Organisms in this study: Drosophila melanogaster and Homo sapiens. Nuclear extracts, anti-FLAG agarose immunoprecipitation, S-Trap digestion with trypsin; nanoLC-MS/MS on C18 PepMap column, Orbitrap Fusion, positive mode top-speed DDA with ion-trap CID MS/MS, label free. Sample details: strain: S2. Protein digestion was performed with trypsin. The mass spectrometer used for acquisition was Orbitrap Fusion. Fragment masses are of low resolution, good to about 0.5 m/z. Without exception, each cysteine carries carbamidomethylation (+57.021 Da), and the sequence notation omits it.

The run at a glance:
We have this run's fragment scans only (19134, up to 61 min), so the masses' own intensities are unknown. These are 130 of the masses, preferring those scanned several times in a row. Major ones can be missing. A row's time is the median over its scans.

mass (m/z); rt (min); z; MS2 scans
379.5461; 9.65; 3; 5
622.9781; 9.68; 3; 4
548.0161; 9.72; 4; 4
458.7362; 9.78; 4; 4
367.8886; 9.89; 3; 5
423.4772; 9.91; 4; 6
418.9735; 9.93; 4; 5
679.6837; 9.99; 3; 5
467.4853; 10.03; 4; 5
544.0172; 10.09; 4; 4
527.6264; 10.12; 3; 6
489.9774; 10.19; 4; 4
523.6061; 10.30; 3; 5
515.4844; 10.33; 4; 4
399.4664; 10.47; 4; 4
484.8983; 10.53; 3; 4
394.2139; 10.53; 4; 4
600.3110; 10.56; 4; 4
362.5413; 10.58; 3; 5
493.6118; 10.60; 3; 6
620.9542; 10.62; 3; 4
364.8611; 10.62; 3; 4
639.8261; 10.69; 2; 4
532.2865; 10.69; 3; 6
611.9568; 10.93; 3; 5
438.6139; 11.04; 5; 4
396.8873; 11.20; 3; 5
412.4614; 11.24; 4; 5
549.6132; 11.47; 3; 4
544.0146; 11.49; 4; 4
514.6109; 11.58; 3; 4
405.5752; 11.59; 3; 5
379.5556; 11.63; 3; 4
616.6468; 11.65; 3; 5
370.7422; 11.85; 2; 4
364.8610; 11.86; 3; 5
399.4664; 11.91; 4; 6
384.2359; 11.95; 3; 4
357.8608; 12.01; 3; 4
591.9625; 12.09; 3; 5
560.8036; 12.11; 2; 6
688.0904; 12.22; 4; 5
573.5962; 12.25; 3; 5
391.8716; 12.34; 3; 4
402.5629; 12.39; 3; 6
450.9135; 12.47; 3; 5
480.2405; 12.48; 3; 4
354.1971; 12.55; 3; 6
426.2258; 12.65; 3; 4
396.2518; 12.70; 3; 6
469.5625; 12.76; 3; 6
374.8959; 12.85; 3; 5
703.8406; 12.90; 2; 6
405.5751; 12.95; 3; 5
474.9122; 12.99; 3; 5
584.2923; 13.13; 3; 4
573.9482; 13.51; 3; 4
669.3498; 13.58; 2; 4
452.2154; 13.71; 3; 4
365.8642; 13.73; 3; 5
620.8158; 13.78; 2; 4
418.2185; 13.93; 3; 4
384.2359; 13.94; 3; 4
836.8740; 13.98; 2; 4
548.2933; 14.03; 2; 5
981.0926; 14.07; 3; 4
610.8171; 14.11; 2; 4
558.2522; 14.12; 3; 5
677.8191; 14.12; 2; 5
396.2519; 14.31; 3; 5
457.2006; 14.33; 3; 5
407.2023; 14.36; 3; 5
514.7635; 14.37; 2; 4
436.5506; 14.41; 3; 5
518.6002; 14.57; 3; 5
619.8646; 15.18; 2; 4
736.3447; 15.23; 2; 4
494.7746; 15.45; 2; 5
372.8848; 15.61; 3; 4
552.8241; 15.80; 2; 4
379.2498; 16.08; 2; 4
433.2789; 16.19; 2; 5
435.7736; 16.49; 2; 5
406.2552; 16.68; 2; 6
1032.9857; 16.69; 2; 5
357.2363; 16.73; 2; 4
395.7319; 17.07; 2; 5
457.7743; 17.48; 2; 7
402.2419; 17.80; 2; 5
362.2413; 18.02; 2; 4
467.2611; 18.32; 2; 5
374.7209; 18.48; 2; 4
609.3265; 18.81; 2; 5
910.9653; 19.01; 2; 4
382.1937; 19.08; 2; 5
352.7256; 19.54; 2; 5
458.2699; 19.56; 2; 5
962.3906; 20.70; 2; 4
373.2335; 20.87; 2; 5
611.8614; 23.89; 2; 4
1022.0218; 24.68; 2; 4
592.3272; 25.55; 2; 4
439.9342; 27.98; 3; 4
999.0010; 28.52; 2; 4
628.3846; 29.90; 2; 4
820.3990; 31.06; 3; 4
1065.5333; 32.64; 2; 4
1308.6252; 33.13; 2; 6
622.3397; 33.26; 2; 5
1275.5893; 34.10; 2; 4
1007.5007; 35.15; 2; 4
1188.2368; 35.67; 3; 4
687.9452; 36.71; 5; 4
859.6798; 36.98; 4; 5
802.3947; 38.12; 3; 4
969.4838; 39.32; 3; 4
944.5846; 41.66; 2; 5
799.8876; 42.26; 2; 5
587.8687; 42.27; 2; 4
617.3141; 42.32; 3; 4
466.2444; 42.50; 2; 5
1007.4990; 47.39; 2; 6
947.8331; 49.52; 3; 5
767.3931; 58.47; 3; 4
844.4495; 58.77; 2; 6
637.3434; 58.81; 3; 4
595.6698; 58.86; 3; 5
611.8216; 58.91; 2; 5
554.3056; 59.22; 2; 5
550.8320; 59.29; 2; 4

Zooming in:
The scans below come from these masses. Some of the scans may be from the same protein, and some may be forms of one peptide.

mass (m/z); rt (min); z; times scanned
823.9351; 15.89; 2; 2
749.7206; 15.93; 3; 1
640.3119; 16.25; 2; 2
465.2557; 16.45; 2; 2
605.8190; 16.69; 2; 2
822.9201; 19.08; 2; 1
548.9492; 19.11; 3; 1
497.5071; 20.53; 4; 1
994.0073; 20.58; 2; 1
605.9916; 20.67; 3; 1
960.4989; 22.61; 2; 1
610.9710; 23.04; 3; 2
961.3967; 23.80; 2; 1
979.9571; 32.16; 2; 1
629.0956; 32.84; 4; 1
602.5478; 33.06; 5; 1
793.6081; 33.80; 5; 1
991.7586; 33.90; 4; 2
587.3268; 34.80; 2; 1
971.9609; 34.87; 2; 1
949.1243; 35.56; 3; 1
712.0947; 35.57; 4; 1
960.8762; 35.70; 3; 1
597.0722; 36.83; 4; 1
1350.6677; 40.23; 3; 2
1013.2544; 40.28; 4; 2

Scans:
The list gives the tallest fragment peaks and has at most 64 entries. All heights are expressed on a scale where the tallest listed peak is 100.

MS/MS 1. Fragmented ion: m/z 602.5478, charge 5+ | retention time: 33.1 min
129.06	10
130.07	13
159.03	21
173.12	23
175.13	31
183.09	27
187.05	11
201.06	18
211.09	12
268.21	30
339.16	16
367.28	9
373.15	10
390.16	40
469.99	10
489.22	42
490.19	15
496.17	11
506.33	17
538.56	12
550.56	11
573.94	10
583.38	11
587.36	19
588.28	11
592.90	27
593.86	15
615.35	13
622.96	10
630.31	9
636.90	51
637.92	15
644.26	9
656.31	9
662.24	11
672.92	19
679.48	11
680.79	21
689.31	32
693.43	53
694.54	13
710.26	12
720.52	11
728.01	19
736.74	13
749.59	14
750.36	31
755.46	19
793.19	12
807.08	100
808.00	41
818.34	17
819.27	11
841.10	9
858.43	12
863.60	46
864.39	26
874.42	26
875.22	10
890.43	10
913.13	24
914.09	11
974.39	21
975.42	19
Plausible peptides: {"KGLVIDHCHLVILNIVPLGVESLVTNR": 0.99}
From: Protein asunder (Asun, Q9VEX5)
Interpreted peaks: 175.13 = y1, 390.16 = y3, 489.22 = y4, 689.31 = y6, 818.34 = y7, 974.39 = y9, 592.90 = y11^2, 587.36 = b10^2, 636.90 = b11^2, 693.43 = b12^2, 750.36 = b13^2, 807.08 = b14^2, 863.60 = b15^2, 913.13 = b16^2, 490.19 = y4 iso1, 819.27 = y7 iso1

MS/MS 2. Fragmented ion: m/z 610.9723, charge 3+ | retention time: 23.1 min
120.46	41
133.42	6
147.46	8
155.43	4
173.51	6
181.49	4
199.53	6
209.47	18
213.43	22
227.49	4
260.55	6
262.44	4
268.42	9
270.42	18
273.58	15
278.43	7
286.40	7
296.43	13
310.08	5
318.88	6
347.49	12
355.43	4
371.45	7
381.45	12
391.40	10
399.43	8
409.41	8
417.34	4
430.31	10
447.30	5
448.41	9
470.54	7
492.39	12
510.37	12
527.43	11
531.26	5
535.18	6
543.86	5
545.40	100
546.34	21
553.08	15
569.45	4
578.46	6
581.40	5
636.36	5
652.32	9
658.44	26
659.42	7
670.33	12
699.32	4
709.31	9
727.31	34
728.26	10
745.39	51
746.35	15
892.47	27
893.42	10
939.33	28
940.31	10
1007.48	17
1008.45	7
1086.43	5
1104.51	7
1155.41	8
Plausible peptides: {"AHSITCGPDFSLPTSIK": 0.99}
From: Protein asunder (Asun, Q9VEX5)
Interpreted peaks: 347.49 = y3, 448.41 = y4, 545.40 = y5, 658.44 = y6, 745.39 = y7, 892.47 = y8, 1007.48 = y9, 1104.51 = y10, 553.08 = y10^2, 409.41 = b4, 510.37 = b5, 670.33 = b6, 727.31 = b7, 939.33 = b9, 470.54 = b9^2, 1086.43 = b10, 430.31 = y4-H2O, 527.43 = y5-H2O, 492.39 = b5-H2O, 709.31 = b7-H2O, 578.46 = b11-H2O^2, 699.32 = a7, 652.32 = b6-H2O or y12-H2O^2, 120.46 = imm F, 546.34 = y5 iso1, 659.42 = y6 iso1, 728.26 = b7 iso1, 746.35 = y7 iso1, 893.42 = y8 iso1, 940.31 = b9 iso1, 1008.45 = y9 iso1

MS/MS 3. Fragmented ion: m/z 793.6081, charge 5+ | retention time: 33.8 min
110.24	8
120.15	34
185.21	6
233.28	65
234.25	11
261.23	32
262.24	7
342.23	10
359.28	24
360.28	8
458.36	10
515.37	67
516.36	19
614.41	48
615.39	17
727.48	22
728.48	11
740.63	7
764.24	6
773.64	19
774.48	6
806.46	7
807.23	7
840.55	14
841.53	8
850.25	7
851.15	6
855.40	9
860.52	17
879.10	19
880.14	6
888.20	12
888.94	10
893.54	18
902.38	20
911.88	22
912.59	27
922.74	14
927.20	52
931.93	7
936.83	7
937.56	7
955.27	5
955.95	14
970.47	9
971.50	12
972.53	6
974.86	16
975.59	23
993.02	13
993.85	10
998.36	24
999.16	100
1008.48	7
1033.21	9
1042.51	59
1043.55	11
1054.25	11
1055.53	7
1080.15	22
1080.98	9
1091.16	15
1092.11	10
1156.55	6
Plausible peptides: {"FIVSDTAAHIVNTWRPSTQNMAHVMNAMLIVGVPSR": 0.99}
From: Protein asunder (Asun, Q9VEX5)
Interpreted peaks: 359.28 = y3, 458.36 = y4, 515.37 = y5, 614.41 = y6, 727.48 = y7, 840.55 = y8, 971.50 = y9, 1008.48 = y27^3, 261.23 = b2, 360.28 = b3, 1055.53 = b10, 999.16 = b18^2, 974.86 = b26^3, 1080.15 = b29^3, 233.28 = a2, 342.23 = b3-H2O or y3-NH3, 1042.51 = y10 or b28^3, 1054.25 = b19-H2O^2 or y28^3, 110.24 = imm H, 120.15 = imm F, 516.36 = y5 iso1, 615.39 = y6 iso1, 728.48 = y7 iso1, 841.53 = y8 iso1, 972.53 = y9 iso1

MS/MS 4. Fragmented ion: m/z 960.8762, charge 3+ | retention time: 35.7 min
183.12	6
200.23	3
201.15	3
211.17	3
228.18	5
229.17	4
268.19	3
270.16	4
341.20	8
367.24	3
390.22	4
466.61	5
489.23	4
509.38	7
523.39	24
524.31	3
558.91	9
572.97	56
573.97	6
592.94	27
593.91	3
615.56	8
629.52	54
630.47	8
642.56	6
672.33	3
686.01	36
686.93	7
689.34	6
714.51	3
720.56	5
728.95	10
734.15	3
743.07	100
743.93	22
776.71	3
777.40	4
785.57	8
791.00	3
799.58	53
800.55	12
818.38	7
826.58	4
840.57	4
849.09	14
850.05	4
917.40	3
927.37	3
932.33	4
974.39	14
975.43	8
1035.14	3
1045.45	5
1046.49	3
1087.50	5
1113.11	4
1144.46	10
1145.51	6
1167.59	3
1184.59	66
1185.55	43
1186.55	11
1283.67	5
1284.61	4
Compared with scan 1, this peptide measures about 128.10 Da lighter. Shared peaks include scan 1's y3, y4, y6, y7 and y9. Shifted by that mass, divided by the ion's charge: that scan's b10^2 to 523.39 (b9^2 here), b11^2 to 572.97 (b10^2 here), b12^2 to 629.52 (b11^2 here), b13^2 to 686.01 (b12^2 here), b14^2 to 743.07 (b13^2 here).
Plausible peptides: {"GLVIDHCHLVILNIVPLGVESLVTNR": 0.99}
From: Protein asunder (Asun, Q9VEX5)
Interpreted peaks: 390.22 = y3, 489.23 = y4, 689.34 = y6, 818.38 = y7, 917.40 = y8, 974.39 = y9, 1087.50 = y10, 1184.59 = y11, 1283.67 = y12, 270.16 = b3, 932.33 = b8, 466.61 = b8^2, 1045.45 = b9, 523.39 = b9^2, 1144.46 = b10, 572.97 = b10^2, 629.52 = b11^2, 686.01 = b12^2, 743.07 = b13^2, 799.58 = b14^2, 849.09 = b15^2, 672.33 = y6-NH3, 1167.59 = y11-NH3, 592.94 = y11^2 or b16-H2O^3, 975.43 = y9 iso1, 1046.49 = b9 iso1, 1145.51 = b10 iso1, 1185.55 = y11 iso1, 1284.61 = y12 iso1

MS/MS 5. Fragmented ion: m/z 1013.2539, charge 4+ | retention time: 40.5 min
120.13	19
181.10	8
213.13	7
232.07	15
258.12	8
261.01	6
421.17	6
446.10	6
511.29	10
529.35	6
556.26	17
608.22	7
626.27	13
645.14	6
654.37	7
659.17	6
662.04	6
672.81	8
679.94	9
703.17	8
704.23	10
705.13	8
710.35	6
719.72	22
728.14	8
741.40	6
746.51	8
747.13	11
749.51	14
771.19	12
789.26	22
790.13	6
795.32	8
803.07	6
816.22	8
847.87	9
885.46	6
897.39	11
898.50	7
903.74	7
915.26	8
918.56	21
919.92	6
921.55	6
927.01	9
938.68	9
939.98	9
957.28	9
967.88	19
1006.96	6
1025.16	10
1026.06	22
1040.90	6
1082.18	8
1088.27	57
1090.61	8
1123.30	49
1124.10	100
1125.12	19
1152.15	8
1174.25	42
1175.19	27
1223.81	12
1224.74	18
Plausible peptides: {"GCGSADLQPCLGQFLVTPVDVTSRPSSCLINFLLN(deam)GR": 0.55, "GCGSADLQPCLGQFLVTPVDVTSRPSSCLIN(deam)FLLNGR": 0.30, "something else": 0.15}
From: Protein asunder (Asun, Q9VEX5)
Interpreted peaks, assuming the first: 232.07 = y2, 654.37 = y11^2, 918.56 = y16^2, 1123.30 = y20^2, 749.51 = y20^3, 1174.25 = y21^2, 1223.81 = y22^2, 1088.27 = y29^3, 789.26 = b8, 556.26 = y5-NH3, 771.19 = b8-H2O, 746.51 = y13^2 or b14^2, 120.13 = imm F, 790.13 = b8 iso1

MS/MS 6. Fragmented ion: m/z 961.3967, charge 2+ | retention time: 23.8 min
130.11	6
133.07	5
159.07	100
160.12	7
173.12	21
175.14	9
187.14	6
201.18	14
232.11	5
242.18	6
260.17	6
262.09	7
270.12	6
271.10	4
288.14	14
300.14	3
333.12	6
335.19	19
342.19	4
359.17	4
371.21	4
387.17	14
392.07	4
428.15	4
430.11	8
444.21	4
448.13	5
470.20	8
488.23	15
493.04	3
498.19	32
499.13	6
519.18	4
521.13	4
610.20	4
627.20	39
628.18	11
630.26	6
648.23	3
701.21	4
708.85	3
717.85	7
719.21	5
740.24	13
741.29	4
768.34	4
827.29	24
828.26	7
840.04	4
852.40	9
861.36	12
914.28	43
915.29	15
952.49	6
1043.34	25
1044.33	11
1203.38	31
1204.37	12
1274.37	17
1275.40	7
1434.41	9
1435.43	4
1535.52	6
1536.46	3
Plausible peptides: {"SLWTCACESSIEYCR": 0.99}
From: Protein asunder (Asun, Q9VEX5)
Interpreted peaks: 175.14 = y1, 335.19 = y2, 498.19 = y3, 627.20 = y4, 740.24 = y5, 827.29 = y6, 914.28 = y7, 1043.34 = y8, 1203.38 = y9, 1274.37 = y10, 1434.41 = y11, 717.85 = y11^2, 1535.52 = y12, 768.34 = y12^2, 201.18 = b2, 387.17 = b3, 488.23 = b4, 648.23 = b5, 719.21 = b6, 610.20 = y4-NH3, 852.40 = y13-H2O^2, 470.20 = b4-H2O, 630.26 = b5-H2O, 701.21 = b6-H2O, 173.12 = a2, 359.17 = a3, 861.36 = y13^2 or b7-H2O, 952.49 = prec-H2O^2, 159.07 = imm W, 499.13 = y3 iso1, 628.18 = y4 iso1, 741.29 = y5 iso1, 828.26 = y6 iso1, 915.29 = y7 iso1, 1044.33 = y8 iso1, 1204.37 = y9 iso1, 1275.40 = y10 iso1, 1435.43 = y11 iso1, 1536.46 = y12 iso1

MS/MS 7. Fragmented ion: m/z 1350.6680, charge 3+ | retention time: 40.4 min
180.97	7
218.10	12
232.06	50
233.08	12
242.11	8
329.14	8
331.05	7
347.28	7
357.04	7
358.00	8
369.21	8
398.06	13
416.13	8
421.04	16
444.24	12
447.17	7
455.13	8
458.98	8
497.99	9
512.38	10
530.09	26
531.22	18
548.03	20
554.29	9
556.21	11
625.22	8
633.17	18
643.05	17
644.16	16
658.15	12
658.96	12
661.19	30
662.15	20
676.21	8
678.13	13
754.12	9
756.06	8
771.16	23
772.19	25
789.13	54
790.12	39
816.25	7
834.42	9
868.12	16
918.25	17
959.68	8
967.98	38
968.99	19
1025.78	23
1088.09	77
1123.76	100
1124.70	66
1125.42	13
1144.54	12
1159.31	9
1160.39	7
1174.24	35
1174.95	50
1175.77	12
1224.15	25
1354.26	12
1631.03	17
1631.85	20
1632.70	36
Plausible peptides: {"GCGSADLQPCLGQFLVTPVDVTSRPSSCLINFLLN(deam)GR": 0.85, "something else": 0.15}
From: Protein asunder (Asun, Q9VEX5)
Interpreted peaks: 232.06 = y2, 347.28 = y3, 834.42 = y7, 967.98 = y17^2, 1025.78 = y18^2, 1123.76 = y20^2, 1174.24 = y21^2, 1088.09 = y29^3, 218.10 = b2, 548.03 = b6, 661.19 = b7, 331.05 = b7^2, 789.13 = b8, 1159.31 = b11, 329.14 = y3-H2O, 556.21 = y5-NH3, 416.13 = b5-NH3, 530.09 = b6-H2O, 643.05 = b7-H2O, 771.16 = b8-H2O, 772.19 = b8-NH3, 633.17 = a7, 868.12 = y15^2 or b9-H2O, 1160.39 = b11 iso1

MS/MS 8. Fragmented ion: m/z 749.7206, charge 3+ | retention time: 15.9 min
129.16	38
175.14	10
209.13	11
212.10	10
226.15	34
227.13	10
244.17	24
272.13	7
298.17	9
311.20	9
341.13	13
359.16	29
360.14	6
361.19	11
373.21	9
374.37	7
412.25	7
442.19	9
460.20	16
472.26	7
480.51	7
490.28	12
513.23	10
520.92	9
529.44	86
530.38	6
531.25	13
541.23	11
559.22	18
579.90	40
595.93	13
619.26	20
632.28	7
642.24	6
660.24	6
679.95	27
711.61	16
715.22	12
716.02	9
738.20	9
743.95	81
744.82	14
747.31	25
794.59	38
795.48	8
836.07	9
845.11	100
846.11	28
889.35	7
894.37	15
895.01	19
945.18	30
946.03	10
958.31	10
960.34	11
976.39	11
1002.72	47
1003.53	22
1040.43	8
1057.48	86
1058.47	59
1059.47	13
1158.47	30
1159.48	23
Plausible peptides: {"DKDTVTTGASITPNVKEESVR": 0.99}
From: Protein asunder (Asun, Q9VEX5)
Interpreted peaks: 175.14 = y1, 361.19 = y3, 490.28 = y4, 619.26 = y5, 747.31 = y6, 960.34 = y8, 1057.48 = y9, 529.44 = y9^2, 1158.47 = y10, 579.90 = y10^2, 679.95 = y12^2, 715.22 = y13^2, 794.59 = y15^2, 845.11 = y16^2, 894.37 = y17^2, 945.18 = y18^2, 1002.72 = y19^2, 711.61 = y20^3, 244.17 = b2, 359.16 = b3, 460.20 = b4, 559.22 = b5, 660.24 = b6, 889.35 = b9, 976.39 = b10, 595.93 = b12^2, 472.26 = y4-H2O, 1040.43 = y9-NH3, 836.07 = y16-H2O^2, 226.15 = b2-H2O, 341.13 = b3-H2O, 442.19 = b4-H2O, 541.23 = b5-H2O, 642.24 = b6-H2O, 531.25 = a5, 632.28 = a6, 360.14 = b3 iso1, 1058.47 = y9 iso1, 1159.48 = y10 iso1

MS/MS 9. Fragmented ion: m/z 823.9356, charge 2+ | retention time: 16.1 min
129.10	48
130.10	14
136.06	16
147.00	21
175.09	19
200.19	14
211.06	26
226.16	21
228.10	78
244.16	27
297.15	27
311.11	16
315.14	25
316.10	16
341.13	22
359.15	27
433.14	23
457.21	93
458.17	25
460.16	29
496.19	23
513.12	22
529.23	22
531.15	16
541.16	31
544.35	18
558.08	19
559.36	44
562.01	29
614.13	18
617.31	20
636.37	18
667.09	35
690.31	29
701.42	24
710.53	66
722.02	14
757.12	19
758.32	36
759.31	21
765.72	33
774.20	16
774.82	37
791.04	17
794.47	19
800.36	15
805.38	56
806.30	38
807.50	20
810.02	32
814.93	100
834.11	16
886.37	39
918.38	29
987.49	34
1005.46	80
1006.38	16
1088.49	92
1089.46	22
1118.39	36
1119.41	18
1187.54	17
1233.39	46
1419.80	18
Against scan 8, the neutral mass is about 600.28 Da lighter. The peaks in common include scan 8's b2, b3, b4 and b5. Shifted by that mass: scan 8's y6 to 147.00 (y1 here), y9 to 457.21 (y4 here), y10 to 558.08 (y5 here).
Plausible peptides: {"DKDTVTTGASITPNVK": 0.99}
From: Protein asunder (Asun, Q9VEX5)
Interpreted peaks: 147.00 = y1, 457.21 = y4, 558.08 = y5, 758.32 = y7, 886.37 = y9, 987.49 = y10, 1088.49 = y11, 1187.54 = y12, 244.16 = b2, 359.15 = b3, 460.16 = b4, 559.36 = b5, 701.42 = b14^2, 129.10 = y1-H2O, 228.10 = y2-H2O, 226.16 = b2-H2O, 341.13 = b3-H2O, 541.16 = b5-H2O, 800.36 = b8-H2O, 531.15 = a5, 814.93 = prec-H2O^2, 458.17 = y4 iso1, 759.31 = y7 iso1

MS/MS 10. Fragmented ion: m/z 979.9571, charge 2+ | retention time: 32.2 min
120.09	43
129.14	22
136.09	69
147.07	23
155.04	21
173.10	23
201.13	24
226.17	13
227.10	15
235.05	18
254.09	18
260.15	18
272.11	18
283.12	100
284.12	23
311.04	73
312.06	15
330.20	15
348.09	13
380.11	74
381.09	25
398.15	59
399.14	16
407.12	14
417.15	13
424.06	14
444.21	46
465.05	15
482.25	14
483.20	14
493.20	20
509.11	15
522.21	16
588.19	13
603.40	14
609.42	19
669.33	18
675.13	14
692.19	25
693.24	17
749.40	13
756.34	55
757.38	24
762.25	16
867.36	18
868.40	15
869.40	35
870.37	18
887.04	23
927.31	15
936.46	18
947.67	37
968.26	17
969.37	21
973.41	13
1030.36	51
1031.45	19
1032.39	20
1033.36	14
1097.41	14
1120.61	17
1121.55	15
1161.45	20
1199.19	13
Plausible peptides: {"YFSIASEEYISM(ox)DFLK": 0.99}
From: Protein asunder (Asun, Q9VEX5)
Interpreted peaks: 147.07 = y1, 260.15 = y2, 407.12 = y3, 522.21 = y4, 756.34 = y6, 869.40 = y7, 1032.39 = y8, 1161.45 = y9, 311.04 = b2, 398.15 = b3, 927.31 = b8, 129.14 = y1-H2O, 380.11 = b3-H2O, 493.20 = b4-H2O, 283.12 = a2, 669.33 = y5 or b6, 120.09 = imm F, 381.09 = b3-H2O iso1, 399.14 = b3 iso1, 757.38 = y6 iso1, 870.37 = y7 iso1, 1033.36 = y8 iso1

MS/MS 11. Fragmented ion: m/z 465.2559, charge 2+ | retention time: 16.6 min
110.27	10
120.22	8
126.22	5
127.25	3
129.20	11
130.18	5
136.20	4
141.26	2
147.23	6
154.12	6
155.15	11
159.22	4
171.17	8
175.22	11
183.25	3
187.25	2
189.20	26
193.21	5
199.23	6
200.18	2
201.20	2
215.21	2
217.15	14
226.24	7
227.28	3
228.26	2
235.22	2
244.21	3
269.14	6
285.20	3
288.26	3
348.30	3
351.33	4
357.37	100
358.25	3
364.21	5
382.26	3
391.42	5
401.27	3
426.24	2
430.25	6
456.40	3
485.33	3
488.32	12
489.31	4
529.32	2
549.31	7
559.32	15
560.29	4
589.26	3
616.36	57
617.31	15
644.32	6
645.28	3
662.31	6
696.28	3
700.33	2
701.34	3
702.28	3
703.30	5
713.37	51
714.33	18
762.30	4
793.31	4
Plausible peptides: {"SEPGASLLR": 0.99}
From: Protein asunder (Asun, Q9VEX5)
Interpreted peaks: 175.22 = y1, 288.26 = y2, 401.27 = y3, 488.32 = y4, 559.32 = y5, 616.36 = y6, 713.37 = y7, 357.37 = y7^2, 217.15 = b2, 529.32 = b6, 189.20 = a2, 489.31 = y4 iso1, 560.29 = y5 iso1, 617.31 = y6 iso1, 714.33 = y7 iso1

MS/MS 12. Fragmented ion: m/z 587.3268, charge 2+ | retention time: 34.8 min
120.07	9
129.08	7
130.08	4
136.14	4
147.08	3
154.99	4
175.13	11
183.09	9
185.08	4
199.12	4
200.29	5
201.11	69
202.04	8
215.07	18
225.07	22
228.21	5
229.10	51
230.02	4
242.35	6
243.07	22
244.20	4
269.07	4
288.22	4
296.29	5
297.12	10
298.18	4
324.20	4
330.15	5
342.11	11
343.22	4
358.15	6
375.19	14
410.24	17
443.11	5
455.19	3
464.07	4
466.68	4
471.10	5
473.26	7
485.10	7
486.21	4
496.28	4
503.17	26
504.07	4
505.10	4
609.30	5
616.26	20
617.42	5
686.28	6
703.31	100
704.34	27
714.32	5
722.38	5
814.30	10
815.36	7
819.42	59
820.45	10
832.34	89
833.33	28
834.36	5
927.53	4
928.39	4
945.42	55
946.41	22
Plausible peptides: {"N(deam)LLESLQSLR": 0.98}
From: Protein asunder (Asun, Q9VEX5)
Interpreted peaks: 175.13 = y1, 288.22 = y2, 375.19 = y3, 503.17 = y4, 616.26 = y5, 703.31 = y6, 832.34 = y7, 945.42 = y8, 473.26 = y8^2, 229.10 = b2, 342.11 = b3, 471.10 = b4, 358.15 = y3-NH3, 485.10 = y4-H2O, 686.28 = y6-NH3, 814.30 = y7-H2O, 927.53 = y8-H2O, 928.39 = y8-NH3, 324.20 = b3-H2O, 201.11 = a2, 443.11 = a4, 504.07 = y4 iso1, 617.42 = y5 iso1, 704.34 = y6 iso1, 833.33 = y7 iso1, 946.41 = y8 iso1

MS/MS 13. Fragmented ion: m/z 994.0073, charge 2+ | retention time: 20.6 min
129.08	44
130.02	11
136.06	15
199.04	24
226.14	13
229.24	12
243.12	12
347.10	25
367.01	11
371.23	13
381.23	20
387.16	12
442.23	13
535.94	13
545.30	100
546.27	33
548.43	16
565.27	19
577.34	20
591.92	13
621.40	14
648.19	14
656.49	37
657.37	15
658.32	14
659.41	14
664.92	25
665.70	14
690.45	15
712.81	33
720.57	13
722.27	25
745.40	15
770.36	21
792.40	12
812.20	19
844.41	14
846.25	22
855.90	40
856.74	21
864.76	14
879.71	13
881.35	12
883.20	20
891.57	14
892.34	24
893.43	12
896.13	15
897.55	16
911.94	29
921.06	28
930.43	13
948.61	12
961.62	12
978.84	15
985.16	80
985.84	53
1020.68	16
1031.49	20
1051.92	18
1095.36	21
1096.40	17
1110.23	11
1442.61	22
Compared with scan 2, the neutral mass is about 156.10 Da heavier. The peaks in common include scan 2's y5, y7 and y8. Moved by the same mass: that scan's b4 to 565.27 (b5 here), b7 to 883.20 (b8 here), b9 to 1095.36 (b10 here).
Plausible peptides: {"RAHSITCGPDFSLPTSIK": 0.99}
From: Protein asunder (Asun, Q9VEX5)
Interpreted peaks: 545.30 = y5, 745.40 = y7, 892.34 = y8, 565.27 = b5, 883.20 = b8, 1095.36 = b10, 1442.61 = b13, 770.36 = b14^2, 921.06 = b17^2, 243.12 = y2-NH3, 648.19 = b6-H2O, 129.08 = a1, 347.10 = y3 or b3-H2O, 985.16 = prec-H2O^2, 985.84 = prec-NH3^2, 546.27 = y5 iso1, 893.43 = y8 iso1, 1096.40 = b10 iso1

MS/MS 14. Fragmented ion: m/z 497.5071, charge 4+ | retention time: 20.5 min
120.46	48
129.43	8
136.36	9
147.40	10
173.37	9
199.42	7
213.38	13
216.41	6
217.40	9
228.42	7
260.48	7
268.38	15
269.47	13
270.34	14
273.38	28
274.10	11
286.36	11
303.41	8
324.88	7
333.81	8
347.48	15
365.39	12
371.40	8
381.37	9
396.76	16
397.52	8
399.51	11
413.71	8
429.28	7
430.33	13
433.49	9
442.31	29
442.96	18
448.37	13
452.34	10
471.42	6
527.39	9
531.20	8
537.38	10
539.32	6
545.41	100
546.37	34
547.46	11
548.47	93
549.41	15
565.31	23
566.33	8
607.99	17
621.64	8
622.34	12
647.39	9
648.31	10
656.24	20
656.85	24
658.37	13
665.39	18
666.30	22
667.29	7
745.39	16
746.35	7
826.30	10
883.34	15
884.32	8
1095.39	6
Same neutral mass as scan 13, in a different charge state and at about the same time. Shared peaks include scan 13's b5, b8, b10, y5 and y7.
Plausible peptides: {"RAHSITCGPDFSLPTSIK": 0.99}
From: Protein asunder (Asun, Q9VEX5)
Interpreted peaks: 448.37 = y4, 545.41 = y5, 273.38 = y5^2, 658.37 = y6, 745.39 = y7, 452.34 = b4, 565.31 = b5, 666.30 = b6, 333.81 = b6^2, 826.30 = b7, 413.71 = b7^2, 883.34 = b8, 442.31 = b8^2, 1095.39 = b10, 548.47 = b10^2, 621.64 = b11^2, 665.39 = b12^2, 648.31 = b6-H2O, 539.32 = b10-H2O^2, 656.24 = b12-H2O^2, 546.37 = y5 iso1, 566.33 = b5 iso1, 667.29 = b6 iso1, 746.35 = y7 iso1, 884.32 = b8 iso1

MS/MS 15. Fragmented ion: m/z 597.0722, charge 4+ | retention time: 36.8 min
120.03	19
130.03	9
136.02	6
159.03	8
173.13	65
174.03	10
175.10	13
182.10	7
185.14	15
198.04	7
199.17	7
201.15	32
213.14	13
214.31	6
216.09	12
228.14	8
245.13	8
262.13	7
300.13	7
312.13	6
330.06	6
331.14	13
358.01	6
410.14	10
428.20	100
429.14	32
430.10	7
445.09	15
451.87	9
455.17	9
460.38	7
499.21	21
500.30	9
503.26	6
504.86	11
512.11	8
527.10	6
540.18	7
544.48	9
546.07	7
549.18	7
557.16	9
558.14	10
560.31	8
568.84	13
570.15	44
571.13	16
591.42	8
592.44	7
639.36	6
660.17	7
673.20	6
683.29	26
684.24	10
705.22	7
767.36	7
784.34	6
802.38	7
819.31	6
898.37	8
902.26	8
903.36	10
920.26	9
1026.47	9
Plausible peptides: {"SLEDIFNTVLVQQNTLAAPPSK": 0.99}
From: Protein asunder (Asun, Q9VEX5)
Interpreted peaks: 331.14 = y3, 428.20 = y4, 499.21 = y5, 570.15 = y6, 683.29 = y7, 784.34 = y8, 898.37 = y9, 1026.47 = y10, 201.15 = b2, 330.06 = b3, 445.09 = b4, 558.14 = b5, 705.22 = b6, 819.31 = b7, 920.26 = b8, 130.03 = y1-NH3, 216.09 = y2-H2O, 767.36 = y8-NH3, 568.84 = y11-H2O^2, 312.13 = b3-H2O, 540.18 = b5-H2O, 902.26 = b8-H2O, 903.36 = b8-NH3, 173.13 = a2, 410.14 = y4-H2O or b7^2, 120.03 = imm F, 429.14 = y4 iso1, 500.30 = y5 iso1, 571.13 = y6 iso1, 684.24 = y7 iso1

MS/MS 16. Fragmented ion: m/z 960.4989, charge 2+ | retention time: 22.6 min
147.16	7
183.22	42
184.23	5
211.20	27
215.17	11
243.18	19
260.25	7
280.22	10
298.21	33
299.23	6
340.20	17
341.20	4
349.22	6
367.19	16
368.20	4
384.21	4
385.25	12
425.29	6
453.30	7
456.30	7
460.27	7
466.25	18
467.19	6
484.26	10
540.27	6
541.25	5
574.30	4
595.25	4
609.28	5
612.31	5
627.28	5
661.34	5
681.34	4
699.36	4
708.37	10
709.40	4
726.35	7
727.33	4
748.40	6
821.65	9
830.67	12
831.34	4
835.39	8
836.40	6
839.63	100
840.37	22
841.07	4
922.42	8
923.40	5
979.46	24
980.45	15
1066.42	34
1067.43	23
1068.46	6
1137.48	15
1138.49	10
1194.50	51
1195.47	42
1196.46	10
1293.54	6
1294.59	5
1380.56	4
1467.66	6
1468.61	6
Plausible peptides: {"LEPISSVGASGSSSSNSLLK": 0.99}
From: Protein asunder (Asun, Q9VEX5)
Interpreted peaks: 147.16 = y1, 260.25 = y2, 460.27 = y4, 574.30 = y5, 661.34 = y6, 748.40 = y7, 835.39 = y8, 922.42 = y9, 979.46 = y10, 1066.42 = y11, 1137.48 = y12, 1194.50 = y13, 1293.54 = y14, 1380.56 = y15, 1467.66 = y16, 839.63 = y18^2, 340.20 = b3, 453.30 = b4, 540.27 = b5, 627.28 = b6, 726.35 = b7, 609.28 = b6-H2O, 708.37 = b7-H2O, 215.17 = a2, 425.29 = a4, 243.18 = b2 or y2-NH3, 709.40 = b7-H2O iso1, 727.33 = b7 iso1, 1067.43 = y11 iso1, 1138.49 = y12 iso1, 1195.47 = y13 iso1, 1294.59 = y14 iso1, 1468.61 = y16 iso1

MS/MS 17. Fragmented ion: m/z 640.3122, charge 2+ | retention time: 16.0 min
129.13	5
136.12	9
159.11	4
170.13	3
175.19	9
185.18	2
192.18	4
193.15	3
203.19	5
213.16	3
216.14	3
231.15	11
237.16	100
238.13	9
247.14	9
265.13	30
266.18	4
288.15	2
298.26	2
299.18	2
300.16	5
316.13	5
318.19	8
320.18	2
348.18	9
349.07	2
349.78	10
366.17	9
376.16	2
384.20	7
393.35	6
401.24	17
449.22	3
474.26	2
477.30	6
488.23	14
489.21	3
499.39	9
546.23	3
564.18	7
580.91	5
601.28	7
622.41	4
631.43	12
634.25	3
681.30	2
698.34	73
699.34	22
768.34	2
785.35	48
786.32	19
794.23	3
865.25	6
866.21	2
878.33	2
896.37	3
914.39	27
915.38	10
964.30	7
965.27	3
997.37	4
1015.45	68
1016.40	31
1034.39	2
Plausible peptides: {"TYTESPLSPER": 0.99}
From: Protein asunder (Asun, Q9VEX5)
Interpreted peaks: 175.19 = y1, 401.24 = y3, 488.23 = y4, 601.28 = y5, 698.34 = y6, 349.78 = y6^2, 785.35 = y7, 393.35 = y7^2, 914.39 = y8, 1015.45 = y9, 265.13 = b2, 366.17 = b3, 681.30 = y6-NH3, 768.34 = y7-NH3, 896.37 = y8-H2O, 499.39 = y9-H2O^2, 247.14 = b2-H2O, 348.18 = b3-H2O, 477.30 = b4-H2O, 564.18 = b5-H2O, 237.16 = a2, 631.43 = prec-H2O^2, 136.12 = imm Y, 489.21 = y4 iso1, 699.34 = y6 iso1, 786.32 = y7 iso1, 915.38 = y8 iso1, 1016.40 = y9 iso1

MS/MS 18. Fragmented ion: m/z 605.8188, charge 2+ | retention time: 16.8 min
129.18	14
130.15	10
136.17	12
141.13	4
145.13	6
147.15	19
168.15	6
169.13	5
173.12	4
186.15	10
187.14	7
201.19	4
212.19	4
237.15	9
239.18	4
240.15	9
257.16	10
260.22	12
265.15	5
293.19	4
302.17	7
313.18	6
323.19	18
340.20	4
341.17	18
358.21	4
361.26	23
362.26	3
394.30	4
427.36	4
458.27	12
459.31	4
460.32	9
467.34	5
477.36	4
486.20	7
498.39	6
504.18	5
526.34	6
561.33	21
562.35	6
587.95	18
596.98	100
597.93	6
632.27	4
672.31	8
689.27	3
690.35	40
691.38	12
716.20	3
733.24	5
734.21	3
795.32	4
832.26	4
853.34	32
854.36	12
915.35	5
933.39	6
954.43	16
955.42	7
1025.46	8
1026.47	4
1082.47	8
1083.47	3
Plausible peptides: {"QGATYETVTLK": 0.99}
From: Protein asunder (Asun, Q9VEX5)
Interpreted peaks: 147.15 = y1, 260.22 = y2, 361.26 = y3, 460.32 = y4, 561.33 = y5, 690.35 = y6, 853.34 = y7, 427.36 = y7^2, 954.43 = y8, 1025.46 = y9, 1082.47 = y10, 186.15 = b2, 257.16 = b3, 358.21 = b4, 129.18 = y1-H2O, 672.31 = y6-H2O, 168.15 = b2-H2O, 239.18 = b3-H2O, 240.15 = b3-NH3, 340.20 = b4-H2O, 341.17 = b4-NH3, 504.18 = b5-NH3, 632.27 = b6-H2O, 733.24 = b7-H2O, 933.39 = b9-H2O, 596.98 = prec-H2O^2, 136.17 = imm Y, 362.26 = y3 iso1, 562.35 = y5 iso1, 691.38 = y6 iso1, 854.36 = y7 iso1, 955.42 = y8 iso1, 1026.47 = y9 iso1, 1083.47 = y10 iso1

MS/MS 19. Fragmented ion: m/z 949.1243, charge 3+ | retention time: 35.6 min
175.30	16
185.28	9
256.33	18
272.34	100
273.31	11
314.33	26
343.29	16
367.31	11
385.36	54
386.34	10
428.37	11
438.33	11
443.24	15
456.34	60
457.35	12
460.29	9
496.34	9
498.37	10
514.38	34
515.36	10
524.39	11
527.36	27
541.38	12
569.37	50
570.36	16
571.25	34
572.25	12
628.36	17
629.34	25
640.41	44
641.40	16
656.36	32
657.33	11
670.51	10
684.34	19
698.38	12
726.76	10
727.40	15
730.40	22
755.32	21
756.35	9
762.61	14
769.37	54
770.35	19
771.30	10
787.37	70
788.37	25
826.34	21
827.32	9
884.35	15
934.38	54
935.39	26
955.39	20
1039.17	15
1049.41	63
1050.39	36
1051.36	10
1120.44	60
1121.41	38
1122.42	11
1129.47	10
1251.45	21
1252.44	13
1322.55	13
Plausible peptides: {"AAIEALAEPTDEQLAAMADFGTDELPR": 0.99}
From: Protein asunder (Asun, Q9VEX5)
Interpreted peaks: 175.30 = y1, 272.34 = y2, 385.36 = y3, 514.38 = y4, 629.34 = y5, 730.40 = y6, 787.37 = y7, 934.38 = y8, 1049.41 = y9, 1120.44 = y10, 1251.45 = y11, 1322.55 = y12, 1039.17 = y19^2, 256.33 = b3, 456.34 = b5, 569.37 = b6, 640.41 = b7, 769.37 = b8, 670.51 = b13^2, 726.76 = b14^2, 762.61 = b15^2, 496.34 = y4-H2O, 438.33 = b5-H2O, 541.38 = a6, 367.31 = y3-H2O or b4-H2O, 386.34 = y3 iso1, 457.35 = b5 iso1, 515.36 = y4 iso1, 570.36 = b6 iso1, 641.40 = b7 iso1, 770.35 = b8 iso1, 788.37 = y7 iso1, 935.39 = y8 iso1, 1050.39 = y9 iso1, 1121.41 = y10 iso1, 1252.44 = y11 iso1

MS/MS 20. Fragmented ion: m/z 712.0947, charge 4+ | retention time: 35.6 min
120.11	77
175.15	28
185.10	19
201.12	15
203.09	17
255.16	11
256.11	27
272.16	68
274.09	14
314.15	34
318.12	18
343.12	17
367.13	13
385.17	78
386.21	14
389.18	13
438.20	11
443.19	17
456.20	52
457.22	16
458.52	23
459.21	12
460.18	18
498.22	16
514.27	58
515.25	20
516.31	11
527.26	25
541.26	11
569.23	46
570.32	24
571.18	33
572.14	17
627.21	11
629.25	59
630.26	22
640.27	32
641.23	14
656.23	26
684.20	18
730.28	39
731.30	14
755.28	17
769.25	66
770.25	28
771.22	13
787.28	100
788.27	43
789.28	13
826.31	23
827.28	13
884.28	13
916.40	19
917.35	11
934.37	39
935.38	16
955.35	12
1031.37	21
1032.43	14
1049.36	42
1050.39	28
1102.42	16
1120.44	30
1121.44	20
The same neutral mass as scan 19, in a different charge state and at about the same time. Recurring here: scan 19's y2, y4, y5, y6, y7, y8, y9 and y10.
Plausible peptides: {"AAIEALAEPTDEQLAAMADFGTDELPR": 0.99}
From: Protein asunder (Asun, Q9VEX5)
Interpreted peaks: 175.15 = y1, 272.16 = y2, 514.27 = y4, 629.25 = y5, 730.28 = y6, 787.28 = y7, 934.37 = y8, 1049.36 = y9, 1120.44 = y10, 256.11 = b3, 456.20 = b5, 569.23 = b6, 640.27 = b7, 769.25 = b8, 916.40 = y8-H2O, 1031.37 = y9-H2O, 1102.42 = y10-H2O, 438.20 = b5-H2O, 541.26 = a6, 367.13 = b4-H2O or y3-H2O, 385.17 = y3 or b4, 120.11 = imm F, 457.22 = b5 iso1, 515.25 = y4 iso1, 630.26 = y5 iso1, 641.23 = b7 iso1, 731.30 = y6 iso1, 788.27 = y7 iso1, 935.38 = y8 iso1, 1050.39 = y9 iso1, 1121.44 = y10 iso1

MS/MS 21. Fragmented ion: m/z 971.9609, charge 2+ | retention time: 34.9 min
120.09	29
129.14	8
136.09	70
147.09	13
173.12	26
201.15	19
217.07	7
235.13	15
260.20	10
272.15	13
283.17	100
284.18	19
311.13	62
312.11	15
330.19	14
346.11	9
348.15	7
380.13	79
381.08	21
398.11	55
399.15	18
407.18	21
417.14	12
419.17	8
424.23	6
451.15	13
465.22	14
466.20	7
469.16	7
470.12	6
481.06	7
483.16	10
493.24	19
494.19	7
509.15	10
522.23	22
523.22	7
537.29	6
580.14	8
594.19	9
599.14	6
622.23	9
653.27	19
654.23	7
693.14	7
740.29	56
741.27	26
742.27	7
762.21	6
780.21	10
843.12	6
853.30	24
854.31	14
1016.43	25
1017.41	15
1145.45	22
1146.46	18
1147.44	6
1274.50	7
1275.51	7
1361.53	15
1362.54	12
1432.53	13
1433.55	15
Against scan 10, the neutral mass is about 15.99 Da lighter. Shared peaks include that scan's b2, b3, y1, y2, y3 and y4. Moved by the same mass: that scan's y6 to 740.29, y7 to 853.30, y8 to 1016.43, y9 to 1145.45.
Plausible peptides: {"YFSIASEEYISMDFLK": 0.99}
From: Protein asunder (Asun, Q9VEX5)
Interpreted peaks: 147.09 = y1, 260.20 = y2, 407.18 = y3, 522.23 = y4, 653.27 = y5, 740.29 = y6, 853.30 = y7, 1016.43 = y8, 509.15 = y8^2, 1145.45 = y9, 1274.50 = y10, 1361.53 = y11, 1432.53 = y12, 311.13 = b2, 398.11 = b3, 129.14 = y1-H2O, 380.13 = b3-H2O, 493.24 = b4-H2O, 780.21 = b7-H2O, 283.17 = a2, 483.16 = a4, 120.09 = imm F, 381.08 = b3-H2O iso1, 399.15 = b3 iso1, 523.22 = y4 iso1, 654.23 = y5 iso1, 741.27 = y6 iso1, 854.31 = y7 iso1, 1017.41 = y8 iso1, 1146.46 = y9 iso1, 1275.51 = y10 iso1, 1362.54 = y11 iso1

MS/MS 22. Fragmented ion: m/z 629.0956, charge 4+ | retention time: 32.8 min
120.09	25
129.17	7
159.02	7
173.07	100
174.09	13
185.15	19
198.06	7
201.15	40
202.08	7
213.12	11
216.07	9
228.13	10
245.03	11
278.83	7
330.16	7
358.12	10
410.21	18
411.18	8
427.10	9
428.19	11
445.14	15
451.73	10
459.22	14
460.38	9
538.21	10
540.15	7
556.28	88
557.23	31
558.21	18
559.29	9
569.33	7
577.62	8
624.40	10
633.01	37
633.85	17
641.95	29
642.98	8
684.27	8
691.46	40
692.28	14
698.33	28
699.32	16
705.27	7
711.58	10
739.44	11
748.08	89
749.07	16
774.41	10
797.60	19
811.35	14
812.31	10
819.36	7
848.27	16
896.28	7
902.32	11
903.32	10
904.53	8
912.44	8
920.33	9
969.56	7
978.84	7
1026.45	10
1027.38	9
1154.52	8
Against scan 15, this peptide measures about 128.09 Da heavier. Shared peaks include scan 15's b2, b3, b4, b6, b7 and b8. Shifted by that mass: scan 15's y3 to 459.22 (y4 here), y4 to 556.28 (y5 here), y6 to 698.33 (y7 here), y7 to 811.35 (y8 here), y8 to 912.44 (y9 here).
Plausible peptides: {"SLEDIFNTVLVQQNTLAAPPSKK": 0.99}
From: Protein asunder (Asun, Q9VEX5)
Interpreted peaks: 459.22 = y4, 556.28 = y5, 278.83 = y5^2, 698.33 = y7, 811.35 = y8, 912.44 = y9, 1026.45 = y10, 1154.52 = y11, 641.95 = y12^2, 691.46 = y13^2, 748.08 = y14^2, 797.60 = y15^2, 848.27 = y16^2, 201.15 = b2, 330.16 = b3, 445.14 = b4, 705.27 = b6, 819.36 = b7, 920.33 = b8, 538.21 = y5-H2O, 633.01 = y12-H2O^2, 969.56 = y18-H2O^2, 427.10 = b4-H2O, 540.15 = b5-H2O, 902.32 = b8-H2O, 173.07 = a2, 120.09 = imm F, 557.23 = y5 iso1, 699.32 = y7 iso1

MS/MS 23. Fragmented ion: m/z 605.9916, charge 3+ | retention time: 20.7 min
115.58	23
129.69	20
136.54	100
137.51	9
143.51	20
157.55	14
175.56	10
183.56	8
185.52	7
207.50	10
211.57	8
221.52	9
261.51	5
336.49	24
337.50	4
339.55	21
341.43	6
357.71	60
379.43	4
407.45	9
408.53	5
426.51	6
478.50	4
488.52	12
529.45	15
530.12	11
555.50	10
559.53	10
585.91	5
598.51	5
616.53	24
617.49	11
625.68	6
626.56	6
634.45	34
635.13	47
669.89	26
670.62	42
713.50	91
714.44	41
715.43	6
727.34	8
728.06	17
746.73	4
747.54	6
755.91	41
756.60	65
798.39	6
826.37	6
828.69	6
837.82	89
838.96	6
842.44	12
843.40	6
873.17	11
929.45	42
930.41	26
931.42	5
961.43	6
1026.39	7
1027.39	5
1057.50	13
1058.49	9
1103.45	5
Relative to scan 11, the neutral mass is about 886.46 Da heavier. Shared peaks include scan 11's y4, y5, y6, y7 and y7^2. Moved by the same mass: that scan's b2 to 1103.45 (b11 here).
Plausible peptides: {"AAYGDAPLKSEPGASLLR": 0.99}
From: Protein asunder (Asun, Q9VEX5)
Interpreted peaks: 488.52 = y4, 559.53 = y5, 616.53 = y6, 713.50 = y7, 357.71 = y7^2, 842.44 = y8, 929.45 = y9, 1057.50 = y10, 529.45 = y10^2, 585.91 = y11^2, 634.45 = y12^2, 669.89 = y13^2, 727.34 = y14^2, 755.91 = y15^2, 837.82 = y16^2, 873.17 = y17^2, 1103.45 = b11, 598.51 = y6-H2O, 828.69 = y16-H2O^2, 617.49 = y6 iso1, 714.44 = y7 iso1, 843.40 = y8 iso1, 930.41 = y9 iso1, 1058.49 = y10 iso1

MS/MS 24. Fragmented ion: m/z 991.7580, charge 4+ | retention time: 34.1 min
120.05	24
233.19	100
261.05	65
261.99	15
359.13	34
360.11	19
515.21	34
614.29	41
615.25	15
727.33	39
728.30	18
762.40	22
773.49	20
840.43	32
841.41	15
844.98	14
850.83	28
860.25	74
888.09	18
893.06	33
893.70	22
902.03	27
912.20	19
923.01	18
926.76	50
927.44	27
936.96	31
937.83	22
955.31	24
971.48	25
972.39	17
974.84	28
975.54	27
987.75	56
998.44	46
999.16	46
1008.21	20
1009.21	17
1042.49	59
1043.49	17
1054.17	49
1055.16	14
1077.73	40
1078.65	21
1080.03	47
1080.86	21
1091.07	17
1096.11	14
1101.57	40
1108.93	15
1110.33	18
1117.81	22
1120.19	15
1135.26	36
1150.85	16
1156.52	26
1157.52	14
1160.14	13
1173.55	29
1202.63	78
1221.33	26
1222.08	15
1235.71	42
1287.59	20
The same neutral mass as scan 3, in a different charge state and at about the same time. The peaks in common include scan 3's b29^3, y3, y5, y6, y7, y8, y9 and y27^3.
Plausible peptides: {"FIVSDTAAHIVNTWRPSTQNMAHVMNAMLIVGVPSR": 0.99}
From: Protein asunder (Asun, Q9VEX5)
Interpreted peaks: 359.13 = y3, 515.21 = y5, 614.29 = y6, 727.33 = y7, 840.43 = y8, 971.48 = y9, 1042.49 = y10, 1156.52 = y11, 1287.59 = y12, 762.40 = y14^2, 1008.21 = y27^3, 1077.73 = y29^3, 1101.57 = y30^3, 1135.26 = y31^3, 1173.55 = y32^3, 261.05 = b2, 999.16 = b18^2, 1120.19 = b20^2, 1221.33 = b22^2, 860.25 = b23^3, 893.06 = b24^3, 936.96 = b25^3, 1080.03 = b29^3, 975.54 = y18-H2O^2, 233.19 = a2, 1054.17 = y28^3 or b19-H2O^2, 1202.63 = b33^3 or y33^3, 120.05 = imm F, 615.25 = y6 iso1, 728.30 = y7 iso1, 841.41 = y8 iso1, 972.39 = y9 iso1, 1043.49 = y10 iso1, 1157.52 = y11 iso1

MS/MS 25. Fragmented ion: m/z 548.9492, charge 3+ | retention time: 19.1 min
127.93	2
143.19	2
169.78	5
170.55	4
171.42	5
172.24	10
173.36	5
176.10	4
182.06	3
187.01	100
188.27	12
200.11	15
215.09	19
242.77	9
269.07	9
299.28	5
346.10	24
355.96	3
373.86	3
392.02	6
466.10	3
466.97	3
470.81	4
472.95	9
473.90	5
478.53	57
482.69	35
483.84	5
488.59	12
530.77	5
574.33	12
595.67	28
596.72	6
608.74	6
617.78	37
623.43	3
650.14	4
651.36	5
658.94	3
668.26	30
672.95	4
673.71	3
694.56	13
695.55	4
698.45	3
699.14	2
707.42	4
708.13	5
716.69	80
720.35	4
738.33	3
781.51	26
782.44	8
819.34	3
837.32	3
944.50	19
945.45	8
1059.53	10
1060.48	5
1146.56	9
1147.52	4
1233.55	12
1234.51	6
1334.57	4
Plausible peptides: {"NVPTSSDYSVIHGLR": 0.99}
From: Protein asunder (Asun, Q9VEX5)
Interpreted peaks: 694.56 = y6, 781.51 = y7, 944.50 = y8, 472.95 = y8^2, 1059.53 = y9, 1146.56 = y10, 1233.55 = y11, 617.78 = y11^2, 1334.57 = y12, 668.26 = y12^2, 716.69 = y13^2, 658.94 = y12-H2O^2, 707.42 = y13-H2O^2, 695.55 = y6 iso1, 782.44 = y7 iso1, 945.45 = y8 iso1, 1060.48 = y9 iso1, 1147.52 = y10 iso1, 1234.51 = y11 iso1

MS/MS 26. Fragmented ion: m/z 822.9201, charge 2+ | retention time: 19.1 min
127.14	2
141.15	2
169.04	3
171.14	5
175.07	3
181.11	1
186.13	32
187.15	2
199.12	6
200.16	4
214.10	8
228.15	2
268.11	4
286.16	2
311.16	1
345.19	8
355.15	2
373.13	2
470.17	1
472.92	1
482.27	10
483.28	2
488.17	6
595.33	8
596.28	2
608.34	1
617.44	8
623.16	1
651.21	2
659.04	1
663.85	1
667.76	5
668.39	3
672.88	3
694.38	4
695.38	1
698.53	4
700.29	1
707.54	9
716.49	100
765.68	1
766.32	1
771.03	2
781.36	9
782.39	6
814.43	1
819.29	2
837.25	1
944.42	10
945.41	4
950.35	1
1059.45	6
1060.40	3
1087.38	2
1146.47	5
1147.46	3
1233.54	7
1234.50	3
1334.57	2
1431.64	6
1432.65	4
Same neutral mass as scan 25, in a different charge state and at about the same time. Shared peaks include that scan's y6, y7, y8, y9, y11, y11^2, y12^2 and y13^2.
Plausible peptides: {"NVPTSSDYSVIHGLR": 0.99}
From: Protein asunder (Asun, Q9VEX5)
Interpreted peaks: 175.07 = y1, 345.19 = y3, 482.27 = y4, 595.33 = y5, 694.38 = y6, 781.36 = y7, 944.42 = y8, 1059.45 = y9, 1233.54 = y11, 617.44 = y11^2, 667.76 = y12^2, 1431.64 = y13, 716.49 = y13^2, 214.10 = b2, 707.54 = y13-H2O^2, 186.13 = a2, 483.28 = y4 iso1, 596.28 = y5 iso1, 695.38 = y6 iso1, 782.39 = y7 iso1, 945.41 = y8 iso1, 1060.40 = y9 iso1, 1234.50 = y11 iso1, 1432.65 = y13 iso1

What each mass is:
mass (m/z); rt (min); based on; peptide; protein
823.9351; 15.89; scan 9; DKDTVTTGASITPNVK; Asun
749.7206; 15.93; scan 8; DKDTVTTGASITPNVKEESVR; Asun
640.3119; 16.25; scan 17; TYTESPLSPER; Asun
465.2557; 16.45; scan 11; SEPGASLLR; Asun
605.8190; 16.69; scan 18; QGATYETVTLK; Asun
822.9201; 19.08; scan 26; NVPTSSDYSVIHGLR; Asun
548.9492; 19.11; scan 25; NVPTSSDYSVIHGLR; Asun
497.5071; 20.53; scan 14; RAHSITCGPDFSLPTSIK; Asun
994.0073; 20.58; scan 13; RAHSITCGPDFSLPTSIK; Asun
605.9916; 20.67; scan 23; AAYGDAPLKSEPGASLLR; Asun
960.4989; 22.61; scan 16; LEPISSVGASGSSSSNSLLK; Asun
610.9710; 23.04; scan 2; AHSITCGPDFSLPTSIK; Asun
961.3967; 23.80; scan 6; SLWTCACESSIEYCR; Asun
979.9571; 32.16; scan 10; YFSIASEEYISM(ox)DFLK; Asun
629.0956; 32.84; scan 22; SLEDIFNTVLVQQNTLAAPPSKK; Asun
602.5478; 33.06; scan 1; KGLVIDHCHLVILNIVPLGVESLVTNR; Asun
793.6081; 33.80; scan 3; FIVSDTAAHIVNTWRPSTQNMAHVMNAMLIVGVPSR; Asun
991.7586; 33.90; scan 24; FIVSDTAAHIVNTWRPSTQNMAHVMNAMLIVGVPSR; Asun
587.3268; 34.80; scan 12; N(deam)LLESLQSLR; Asun
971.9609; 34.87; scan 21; YFSIASEEYISMDFLK; Asun
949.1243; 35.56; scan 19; AAIEALAEPTDEQLAAMADFGTDELPR; Asun
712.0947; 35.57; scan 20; AAIEALAEPTDEQLAAMADFGTDELPR; Asun
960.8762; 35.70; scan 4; GLVIDHCHLVILNIVPLGVESLVTNR; Asun
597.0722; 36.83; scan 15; SLEDIFNTVLVQQNTLAAPPSK; Asun
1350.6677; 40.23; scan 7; GCGSADLQPCLGQFLVTPVDVTSRPSSCLINFLLN(deam)GR; Asun
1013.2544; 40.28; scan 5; GCGSADLQPCLGQFLVTPVDVTSRPSSCLINFLLN(deam)GR (site uncertain); Asun

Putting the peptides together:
- Scans 1, 2, 3, 4, 5, 6, 7, 8, 9, 10, 11, 12, 13, 14, 15, 16, 17, 18, 19, 20, 21, 22, 23, 24, 25 and 26: 20 peptides of Protein asunder (Asun, Q9VEX5). These scans cover residues 17-32, 59-73, 87-164, 185-233, 299-327, 333-369, 556-614 and 668-688 of its 689 residues.